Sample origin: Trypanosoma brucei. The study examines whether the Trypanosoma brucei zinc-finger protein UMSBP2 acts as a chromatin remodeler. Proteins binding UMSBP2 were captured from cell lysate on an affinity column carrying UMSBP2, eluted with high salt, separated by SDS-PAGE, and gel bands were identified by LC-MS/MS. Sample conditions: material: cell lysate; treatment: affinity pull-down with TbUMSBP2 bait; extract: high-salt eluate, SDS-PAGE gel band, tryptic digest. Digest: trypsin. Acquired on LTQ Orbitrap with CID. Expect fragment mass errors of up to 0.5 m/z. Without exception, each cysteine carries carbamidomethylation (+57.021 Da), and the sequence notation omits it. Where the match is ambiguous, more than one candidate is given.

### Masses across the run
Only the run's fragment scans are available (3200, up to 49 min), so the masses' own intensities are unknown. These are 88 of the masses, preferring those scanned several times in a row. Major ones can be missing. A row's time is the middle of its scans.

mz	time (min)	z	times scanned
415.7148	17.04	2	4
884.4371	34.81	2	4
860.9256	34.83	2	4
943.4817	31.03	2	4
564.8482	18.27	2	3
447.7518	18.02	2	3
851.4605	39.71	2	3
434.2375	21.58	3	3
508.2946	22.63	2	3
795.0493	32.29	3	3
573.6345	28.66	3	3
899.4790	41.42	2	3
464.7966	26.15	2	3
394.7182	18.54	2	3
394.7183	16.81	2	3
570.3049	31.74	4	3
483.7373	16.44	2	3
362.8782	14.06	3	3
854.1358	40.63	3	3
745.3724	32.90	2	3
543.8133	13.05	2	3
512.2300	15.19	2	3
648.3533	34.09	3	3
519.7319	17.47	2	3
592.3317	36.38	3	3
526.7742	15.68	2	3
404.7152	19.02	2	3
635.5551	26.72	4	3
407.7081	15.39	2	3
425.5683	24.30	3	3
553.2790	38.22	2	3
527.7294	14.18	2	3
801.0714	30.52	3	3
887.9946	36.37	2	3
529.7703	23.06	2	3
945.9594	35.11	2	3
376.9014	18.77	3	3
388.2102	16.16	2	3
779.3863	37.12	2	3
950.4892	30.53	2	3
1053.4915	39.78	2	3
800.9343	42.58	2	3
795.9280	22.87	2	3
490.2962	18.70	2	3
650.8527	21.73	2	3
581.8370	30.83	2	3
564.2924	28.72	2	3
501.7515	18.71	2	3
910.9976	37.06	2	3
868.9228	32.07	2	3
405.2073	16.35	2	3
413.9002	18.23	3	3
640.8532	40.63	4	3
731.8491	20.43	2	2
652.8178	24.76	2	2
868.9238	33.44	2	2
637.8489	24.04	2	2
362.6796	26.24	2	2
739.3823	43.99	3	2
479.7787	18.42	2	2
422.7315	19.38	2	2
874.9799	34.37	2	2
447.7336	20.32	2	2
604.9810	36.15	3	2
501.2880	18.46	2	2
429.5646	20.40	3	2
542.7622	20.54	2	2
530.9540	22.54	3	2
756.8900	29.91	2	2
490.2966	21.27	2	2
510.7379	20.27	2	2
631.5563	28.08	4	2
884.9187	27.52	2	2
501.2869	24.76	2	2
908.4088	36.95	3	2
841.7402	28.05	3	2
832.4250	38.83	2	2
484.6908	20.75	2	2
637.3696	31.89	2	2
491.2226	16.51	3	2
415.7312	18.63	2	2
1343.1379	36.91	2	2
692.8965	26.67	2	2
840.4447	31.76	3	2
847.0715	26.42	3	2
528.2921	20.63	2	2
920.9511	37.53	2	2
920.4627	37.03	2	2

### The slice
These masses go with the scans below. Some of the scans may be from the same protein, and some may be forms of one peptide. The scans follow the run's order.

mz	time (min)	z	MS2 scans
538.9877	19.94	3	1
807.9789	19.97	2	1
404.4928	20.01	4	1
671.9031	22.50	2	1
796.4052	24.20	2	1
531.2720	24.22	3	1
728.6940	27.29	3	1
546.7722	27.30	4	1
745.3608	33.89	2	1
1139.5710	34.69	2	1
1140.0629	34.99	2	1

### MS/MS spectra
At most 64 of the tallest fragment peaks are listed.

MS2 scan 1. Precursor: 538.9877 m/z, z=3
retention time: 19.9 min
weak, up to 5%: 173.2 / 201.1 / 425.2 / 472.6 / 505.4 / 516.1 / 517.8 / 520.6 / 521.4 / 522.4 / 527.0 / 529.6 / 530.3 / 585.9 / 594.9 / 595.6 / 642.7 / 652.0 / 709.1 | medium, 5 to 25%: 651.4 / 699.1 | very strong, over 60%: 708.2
Peak labels: {"530.3": "y11++", "594.9": "y12++", "651.4": "y13++", "708.2": "y14++", "472.6": "y14+++", "201.1": "b2", "521.4": "y11-H2O++", "585.9": "y12-H2O++", "699.1": "y14-H2O++", "173.2": "a2"}
Suggested sequence: TVLIEGSGTKPIKGSK
Confidence: highly likely
Source protein: peptidylprolyl isomerase (Tb10.61.0180, Q387Q5)

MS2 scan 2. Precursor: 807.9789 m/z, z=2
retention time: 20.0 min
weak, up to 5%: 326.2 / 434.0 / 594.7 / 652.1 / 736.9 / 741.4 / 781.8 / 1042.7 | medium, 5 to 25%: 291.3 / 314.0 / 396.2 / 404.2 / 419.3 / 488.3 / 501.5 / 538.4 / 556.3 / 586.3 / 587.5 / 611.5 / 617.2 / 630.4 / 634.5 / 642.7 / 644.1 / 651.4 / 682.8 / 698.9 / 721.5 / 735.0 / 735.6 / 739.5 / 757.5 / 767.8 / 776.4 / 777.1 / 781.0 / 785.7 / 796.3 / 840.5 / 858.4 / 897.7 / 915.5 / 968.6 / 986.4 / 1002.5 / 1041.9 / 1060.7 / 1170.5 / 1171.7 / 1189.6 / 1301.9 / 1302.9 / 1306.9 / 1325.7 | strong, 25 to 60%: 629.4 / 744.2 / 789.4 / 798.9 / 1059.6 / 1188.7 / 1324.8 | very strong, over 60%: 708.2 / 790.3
Peak labels: {"291.3": "y3", "419.3": "y4", "629.4": "y6", "915.5": "y9", "1002.5": "y10", "1059.6": "y11", "1188.7": "y12", "1301.9": "y13", "651.4": "y13++", "708.2": "y14++", "556.3": "b5", "986.4": "b10", "1324.8": "b13", "735.0": "b15++", "611.5": "y6-H2O", "897.7": "y9-H2O", "698.9": "y14-H2O++", "538.4": "b5-H2O", "968.6": "b10-H2O", "1306.9": "b13-H2O", "739.5": "b8-H2O or y7-H2O", "840.5": "b9-H2O or y8-H2O", "858.4": "b9 or y8", "798.9": "parent-H2O++", "630.4": "y6 isotope", "1060.7": "y11 isotope", "1189.6": "y12 isotope", "1325.7": "b13 isotope"}
Suggested sequence: TVLIEGSGTKPIKGSK
Confidence: almost certain
Source protein: peptidylprolyl isomerase (Tb10.61.0180, Q387Q5)

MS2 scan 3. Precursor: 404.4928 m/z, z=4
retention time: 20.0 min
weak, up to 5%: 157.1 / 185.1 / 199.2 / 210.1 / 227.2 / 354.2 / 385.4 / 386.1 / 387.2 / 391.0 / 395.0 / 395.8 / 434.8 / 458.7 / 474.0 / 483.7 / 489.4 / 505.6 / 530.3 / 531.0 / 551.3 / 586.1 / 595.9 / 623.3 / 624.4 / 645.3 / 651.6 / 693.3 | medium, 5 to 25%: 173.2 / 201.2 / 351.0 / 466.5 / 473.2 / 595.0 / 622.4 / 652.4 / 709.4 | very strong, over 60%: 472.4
Same neutral mass as scan 1, in a different charge state and at about the same time. Recurring here: that scan's b2, y11++, y12++ and y14+++.
Peak labels: {"210.1": "y4++", "530.3": "y11++", "595.0": "y12++", "434.8": "y13+++", "472.4": "y14+++", "201.2": "b2", "173.2": "a2"}
Suggested sequence: TVLIEGSGTKPIKGSK
Confidence: highly likely
Source protein: peptidylprolyl isomerase (Tb10.61.0180, Q387Q5)

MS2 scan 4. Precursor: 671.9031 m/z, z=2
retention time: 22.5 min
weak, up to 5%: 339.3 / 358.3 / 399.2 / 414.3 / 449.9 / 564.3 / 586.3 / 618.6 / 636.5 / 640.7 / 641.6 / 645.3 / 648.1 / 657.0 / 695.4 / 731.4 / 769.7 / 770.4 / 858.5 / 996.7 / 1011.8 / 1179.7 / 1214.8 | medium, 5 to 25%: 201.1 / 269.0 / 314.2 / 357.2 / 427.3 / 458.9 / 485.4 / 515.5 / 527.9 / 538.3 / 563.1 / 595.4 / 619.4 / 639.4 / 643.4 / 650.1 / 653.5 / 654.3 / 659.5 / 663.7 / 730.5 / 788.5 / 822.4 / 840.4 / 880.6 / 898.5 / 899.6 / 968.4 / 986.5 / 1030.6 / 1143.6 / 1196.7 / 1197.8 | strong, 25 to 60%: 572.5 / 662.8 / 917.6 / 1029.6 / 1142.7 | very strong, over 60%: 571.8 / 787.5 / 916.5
Against scan 1, the neutral mass is about 272.15 Da lighter. Shared peaks include that scan's b2. Moved by the same mass, divided by the ion's charge: that scan's y12++ to 458.9 (y9++ here), y13++ to 515.5 (y10++ here), y14++ to 571.8 (y11++ here).
Peak labels: {"357.2": "y3", "485.4": "y4", "586.3": "y5", "643.4": "y6", "730.5": "y7", "787.5": "y8", "916.5": "y9", "458.9": "y9++", "1029.6": "y10", "515.5": "y10++", "1142.7": "y11", "571.8": "y11++", "201.1": "b2", "314.2": "b3", "427.3": "b4", "858.5": "b9", "986.5": "b10", "1196.7": "b12", "339.3": "y3-H2O", "770.4": "y8-NH3", "898.5": "y9-H2O", "538.3": "b5-H2O", "595.4": "b6-H2O", "840.4": "b9-H2O", "1179.7": "b12-NH3", "399.2": "a4", "662.8": "parent-H2O++", "358.3": "y3 isotope", "731.4": "y7 isotope", "788.5": "y8 isotope", "917.6": "y9 isotope", "1030.6": "y10 isotope", "1143.6": "y11 isotope", "1197.8": "b12 isotope"}
Suggested sequence: TVLIEGSGTKPIK
Confidence: almost certain
Source protein: peptidylprolyl isomerase (Tb10.61.0180, Q387Q5)

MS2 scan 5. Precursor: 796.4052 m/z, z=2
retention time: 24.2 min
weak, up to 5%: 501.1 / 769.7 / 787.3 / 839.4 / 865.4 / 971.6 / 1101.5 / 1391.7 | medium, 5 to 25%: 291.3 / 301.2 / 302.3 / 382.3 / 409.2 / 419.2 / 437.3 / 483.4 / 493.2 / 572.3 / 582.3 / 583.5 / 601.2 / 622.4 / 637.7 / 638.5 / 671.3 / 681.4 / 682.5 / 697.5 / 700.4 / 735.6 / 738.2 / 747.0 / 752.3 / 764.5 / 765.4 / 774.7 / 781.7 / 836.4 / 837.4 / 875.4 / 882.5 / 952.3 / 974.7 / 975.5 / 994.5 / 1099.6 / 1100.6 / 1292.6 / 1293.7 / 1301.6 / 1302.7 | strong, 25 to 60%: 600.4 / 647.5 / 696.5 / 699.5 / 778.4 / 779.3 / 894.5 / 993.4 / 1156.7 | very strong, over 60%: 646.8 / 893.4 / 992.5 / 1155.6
Peak labels: {"291.3": "y3", "493.2": "y5", "622.4": "y6", "836.4": "y8", "893.4": "y9", "992.5": "y10", "1155.6": "y11", "1292.6": "y12", "646.8": "y12++", "1391.7": "y13", "696.5": "y13++", "747.0": "y14++", "437.3": "b4", "600.4": "b5", "699.5": "b6", "1099.6": "b10", "1301.6": "b12", "875.4": "y9-H2O", "419.2": "b4-H2O", "582.3": "b5-H2O", "681.4": "b6-H2O", "839.4": "b8-H2O", "409.2": "a4", "572.3": "a5", "787.3": "parent-H2O++", "583.5": "b5-H2O isotope", "601.2": "b5 isotope", "700.4": "b6 isotope", "894.5": "y9 isotope", "993.4": "y10 isotope", "1156.7": "y11 isotope", "1293.7": "y12 isotope", "1302.7": "b12 isotope"}
Suggested sequence: VTVHYVGTLESDGSK
Confidence: almost certain
Source protein: peptidylprolyl isomerase (Tb10.61.0180, Q387Q5)

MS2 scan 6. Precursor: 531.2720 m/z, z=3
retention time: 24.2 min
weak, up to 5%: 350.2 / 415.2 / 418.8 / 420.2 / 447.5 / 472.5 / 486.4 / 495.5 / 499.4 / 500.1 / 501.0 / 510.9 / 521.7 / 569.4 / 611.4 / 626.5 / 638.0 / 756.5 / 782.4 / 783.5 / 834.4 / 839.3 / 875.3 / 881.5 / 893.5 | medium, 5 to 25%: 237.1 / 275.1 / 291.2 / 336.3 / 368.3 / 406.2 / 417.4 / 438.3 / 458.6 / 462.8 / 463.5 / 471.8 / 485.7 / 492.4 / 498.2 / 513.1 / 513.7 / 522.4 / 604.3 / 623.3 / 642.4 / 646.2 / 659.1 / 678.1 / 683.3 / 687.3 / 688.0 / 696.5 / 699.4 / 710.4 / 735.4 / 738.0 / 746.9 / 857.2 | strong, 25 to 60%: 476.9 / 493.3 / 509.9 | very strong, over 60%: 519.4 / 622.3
The same neutral mass as scan 5, at another charge and at about the same time. The peaks in common include that scan's b6, y3, y5, y6, y9, y13++ and y14++.
Peak labels: {"291.2": "y3", "406.2": "y4", "493.3": "y5", "622.3": "y6", "735.4": "y7", "368.3": "y7++", "418.8": "y8++", "893.5": "y9", "696.5": "y13++", "746.9": "y14++", "699.4": "b6", "756.5": "b7", "485.7": "b9++", "438.3": "y9-H2O++", "687.3": "y13-H2O++", "738.0": "y14-H2O++", "476.9": "b9-H2O++", "642.4": "b12-H2O++", "623.3": "y6 isotope"}
Suggested sequence: VTVHYVGTLESDGSK
Confidence: almost certain
Source protein: peptidylprolyl isomerase (Tb10.61.0180, Q387Q5)

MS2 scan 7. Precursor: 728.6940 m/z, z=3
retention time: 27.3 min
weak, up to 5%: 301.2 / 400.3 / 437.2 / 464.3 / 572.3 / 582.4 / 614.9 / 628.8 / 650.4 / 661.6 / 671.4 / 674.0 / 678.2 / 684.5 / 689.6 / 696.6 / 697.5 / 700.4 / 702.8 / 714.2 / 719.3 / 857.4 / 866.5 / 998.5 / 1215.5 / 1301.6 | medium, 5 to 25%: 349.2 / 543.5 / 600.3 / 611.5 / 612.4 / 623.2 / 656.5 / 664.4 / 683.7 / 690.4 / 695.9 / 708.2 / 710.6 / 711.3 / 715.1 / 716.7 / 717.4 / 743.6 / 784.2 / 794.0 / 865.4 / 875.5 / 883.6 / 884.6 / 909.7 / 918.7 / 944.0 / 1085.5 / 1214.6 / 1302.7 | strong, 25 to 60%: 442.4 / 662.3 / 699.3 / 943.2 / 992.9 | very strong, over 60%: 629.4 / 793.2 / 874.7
Against scan 5, the neutral mass is about 592.26 Da heavier. Shared peaks include scan 5's b4, b5, b6 and b12. Moved by the same mass, divided by the ion's charge: that scan's y3 to 883.6 (y8 here), y5 to 1085.5 (y10 here), y6 to 1214.6 (y11 here), y12++ to 943.2 (y17++ here), y13++ to 992.9 (y18++ here).
Peak labels: {"349.2": "y3", "464.3": "y4", "611.5": "y5", "883.6": "y8", "442.4": "y8++", "998.5": "y9", "1085.5": "y10", "543.5": "y10++", "1214.6": "y11", "664.4": "y12++", "715.1": "y13++", "743.6": "y14++", "793.2": "y15++", "874.7": "y16++", "943.2": "y17++", "629.4": "y17+++", "992.9": "y18++", "662.3": "y18+++", "695.9": "y19+++", "437.2": "b4", "600.3": "b5", "699.3": "b6", "857.4": "b8", "1301.6": "b12", "918.7": "b17++", "623.2": "y17-H2O+++", "582.4": "b5-H2O", "865.4": "y8-H2O or y16-H2O++", "612.4": "y5 isotope", "700.4": "b6 isotope", "884.6": "y8 isotope", "1215.5": "y11 isotope"}
Suggested sequence: VTVHYVGTLESDGSKFDSSR
Confidence: almost certain
Source protein: peptidylprolyl isomerase (Tb10.61.0180, Q387Q5)

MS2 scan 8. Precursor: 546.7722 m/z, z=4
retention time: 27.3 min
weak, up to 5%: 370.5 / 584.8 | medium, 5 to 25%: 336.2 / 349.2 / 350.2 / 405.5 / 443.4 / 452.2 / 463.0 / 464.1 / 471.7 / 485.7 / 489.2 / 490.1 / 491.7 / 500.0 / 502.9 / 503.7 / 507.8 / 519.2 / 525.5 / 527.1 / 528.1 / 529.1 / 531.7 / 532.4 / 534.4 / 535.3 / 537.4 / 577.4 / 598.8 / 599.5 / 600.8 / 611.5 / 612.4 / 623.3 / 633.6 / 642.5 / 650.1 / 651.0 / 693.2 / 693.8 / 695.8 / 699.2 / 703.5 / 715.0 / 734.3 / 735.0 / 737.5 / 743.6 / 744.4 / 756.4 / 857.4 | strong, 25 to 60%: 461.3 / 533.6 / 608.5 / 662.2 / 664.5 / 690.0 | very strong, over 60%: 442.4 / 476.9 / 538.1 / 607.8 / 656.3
The same neutral mass as scan 7, at another charge and at about the same time. Recurring here: that scan's b6, b8, y3, y8++, y12++, y14++ and y18+++.
Peak labels: {"349.2": "y3", "442.4": "y8++", "500.0": "y9++", "607.8": "y11++", "664.5": "y12++", "743.6": "y14++", "662.2": "y18+++", "699.2": "b6", "756.4": "b7", "857.4": "b8", "642.5": "b12-H2O++"}
Suggested sequence: VTVHYVGTLESDGSKFDSSR
Confidence: almost certain
Source protein: peptidylprolyl isomerase (Tb10.61.0180, Q387Q5)

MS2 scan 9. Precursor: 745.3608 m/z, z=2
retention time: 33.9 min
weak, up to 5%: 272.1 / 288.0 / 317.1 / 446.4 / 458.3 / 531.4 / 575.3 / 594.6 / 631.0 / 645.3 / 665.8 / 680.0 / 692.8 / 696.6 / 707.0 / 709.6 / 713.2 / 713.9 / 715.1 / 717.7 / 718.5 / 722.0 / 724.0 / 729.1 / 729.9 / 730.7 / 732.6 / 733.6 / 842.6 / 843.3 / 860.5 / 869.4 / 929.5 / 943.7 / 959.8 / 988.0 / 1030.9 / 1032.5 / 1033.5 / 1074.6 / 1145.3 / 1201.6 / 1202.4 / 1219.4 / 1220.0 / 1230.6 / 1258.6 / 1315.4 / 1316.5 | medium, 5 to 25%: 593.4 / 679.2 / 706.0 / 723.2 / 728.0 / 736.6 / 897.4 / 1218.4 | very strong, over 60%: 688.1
Peak labels: {"446.4": "y4", "1032.5": "y8", "1218.4": "y10", "688.1": "y11++", "458.3": "b4", "897.4": "b7", "736.6": "parent-H2O++", "1033.5": "y8 isotope", "1219.4": "y10 isotope"}
Suggested sequence: DRGEYFEFTLGR
Confidence: almost certain
Source protein: peptidylprolyl isomerase (Tb10.61.0180, Q387Q5)

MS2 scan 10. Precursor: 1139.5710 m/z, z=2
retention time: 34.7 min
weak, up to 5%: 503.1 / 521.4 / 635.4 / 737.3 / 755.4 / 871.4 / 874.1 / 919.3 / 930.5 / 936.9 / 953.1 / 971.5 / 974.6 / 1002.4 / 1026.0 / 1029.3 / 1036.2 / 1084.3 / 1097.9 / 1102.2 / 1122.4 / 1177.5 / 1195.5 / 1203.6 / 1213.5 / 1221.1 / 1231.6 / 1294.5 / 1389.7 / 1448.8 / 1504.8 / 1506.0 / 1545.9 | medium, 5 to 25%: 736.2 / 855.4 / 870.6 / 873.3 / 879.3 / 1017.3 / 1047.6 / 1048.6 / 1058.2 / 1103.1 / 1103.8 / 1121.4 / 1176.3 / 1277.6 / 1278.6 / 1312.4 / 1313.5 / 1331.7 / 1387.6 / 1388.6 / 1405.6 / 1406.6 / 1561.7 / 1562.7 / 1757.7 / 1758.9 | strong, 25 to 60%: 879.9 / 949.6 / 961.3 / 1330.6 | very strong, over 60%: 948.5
Peak labels: {"521.4": "y5", "635.4": "y6", "736.2": "y7", "948.5": "y9", "1047.6": "y10", "1277.6": "y12", "1405.6": "y13", "1504.8": "y14", "1561.7": "y15", "879.9": "y17++", "961.3": "y18++", "873.3": "b8", "1231.6": "b11", "1330.6": "b12", "1757.7": "b16", "930.5": "y9-H2O", "1387.6": "y13-H2O", "1388.6": "y13-NH3", "870.6": "y17-H2O++", "503.1": "b4-H2O", "855.4": "b8-H2O", "1213.5": "b11-H2O", "1313.5": "b12-NH3", "1203.6": "a11", "737.3": "y7 isotope", "874.1": "b8 isotope", "949.6": "y9 isotope", "1048.6": "y10 isotope", "1278.6": "y12 isotope", "1331.7": "b12 isotope", "1389.7": "y13-NH3 isotope", "1406.6": "y13 isotope", "1562.7": "y15 isotope"}
Suggested sequence: EVEYPVGVQTEVPDTNGGLFK
Confidence: almost certain
Source protein: peptidylprolyl isomerase (Tb10.61.0180, Q387Q5)

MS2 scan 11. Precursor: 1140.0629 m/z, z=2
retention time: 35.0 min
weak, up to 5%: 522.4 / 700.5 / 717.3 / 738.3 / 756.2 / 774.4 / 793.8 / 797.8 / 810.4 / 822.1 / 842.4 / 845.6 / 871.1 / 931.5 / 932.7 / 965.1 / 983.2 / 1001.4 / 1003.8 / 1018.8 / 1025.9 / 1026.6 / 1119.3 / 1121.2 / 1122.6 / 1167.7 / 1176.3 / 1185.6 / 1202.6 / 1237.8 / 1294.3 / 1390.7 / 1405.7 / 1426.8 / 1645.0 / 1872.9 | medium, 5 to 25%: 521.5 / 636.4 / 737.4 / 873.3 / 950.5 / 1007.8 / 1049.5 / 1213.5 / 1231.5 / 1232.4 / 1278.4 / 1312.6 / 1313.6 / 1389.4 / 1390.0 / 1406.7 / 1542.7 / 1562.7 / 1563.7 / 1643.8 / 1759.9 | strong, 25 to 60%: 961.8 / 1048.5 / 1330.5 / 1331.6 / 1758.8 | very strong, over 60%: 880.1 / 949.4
Relative to scan 10, this peptide measures about 0.98 Da heavier. Shared peaks include scan 10's b8, b11, b12, y17++ and y18++.
Peak labels: {"636.4": "y6", "737.4": "y7", "949.4": "y9", "1048.5": "y10", "1278.4": "y12", "1406.7": "y13", "1562.7": "y15", "880.1": "y17++", "961.8": "y18++", "1025.9": "y19++", "717.3": "b6", "774.4": "b7", "873.3": "b8", "1001.4": "b9", "1231.5": "b11", "1330.5": "b12", "1542.7": "b14", "1643.8": "b15", "1872.9": "b18", "931.5": "y9-H2O", "756.2": "b7-H2O", "1213.5": "b11-H2O", "1312.6": "b12-H2O", "1758.8": "y17 or b16", "738.3": "y7 isotope", "932.7": "y9-H2O isotope", "950.5": "y9 isotope", "1049.5": "y10 isotope", "1232.4": "b11 isotope", "1331.6": "b12 isotope", "1563.7": "y15 isotope"}
Suggested sequence: EVEYPVGVQTEVPDTN[Deamidated]GGLFK
Confidence: highly likely
Source protein: peptidylprolyl isomerase (Tb10.61.0180, Q387Q5)

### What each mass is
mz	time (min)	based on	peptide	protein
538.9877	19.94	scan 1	TVLIEGSGTKPIKGSK	peptidylprolyl isomerase (Q387Q5)
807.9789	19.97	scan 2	TVLIEGSGTKPIKGSK	peptidylprolyl isomerase (Q387Q5)
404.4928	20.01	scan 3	TVLIEGSGTKPIKGSK	peptidylprolyl isomerase (Q387Q5)
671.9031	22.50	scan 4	TVLIEGSGTKPIK	peptidylprolyl isomerase (Q387Q5)
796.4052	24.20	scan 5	VTVHYVGTLESDGSK	peptidylprolyl isomerase (Q387Q5)
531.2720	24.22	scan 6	VTVHYVGTLESDGSK	peptidylprolyl isomerase (Q387Q5)
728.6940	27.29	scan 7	VTVHYVGTLESDGSKFDSSR	peptidylprolyl isomerase (Q387Q5)
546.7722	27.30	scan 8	VTVHYVGTLESDGSKFDSSR	peptidylprolyl isomerase (Q387Q5)
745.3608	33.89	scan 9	DRGEYFEFTLGR	peptidylprolyl isomerase (Q387Q5)
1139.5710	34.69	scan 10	EVEYPVGVQTEVPDTNGGLFK	peptidylprolyl isomerase (Q387Q5)
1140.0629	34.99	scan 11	EVEYPVGVQTEVPDTN[Deamidated]GGLFK	peptidylprolyl isomerase (Q387Q5)

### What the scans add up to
- Scans 1, 2, 3, 4, 5, 6, 7, 8, 9, 10 and 11: 6 peptides of peptidylprolyl isomerase (Tb10.61.0180, Q387Q5). These scans cover residues 18-86 of its 425 residues.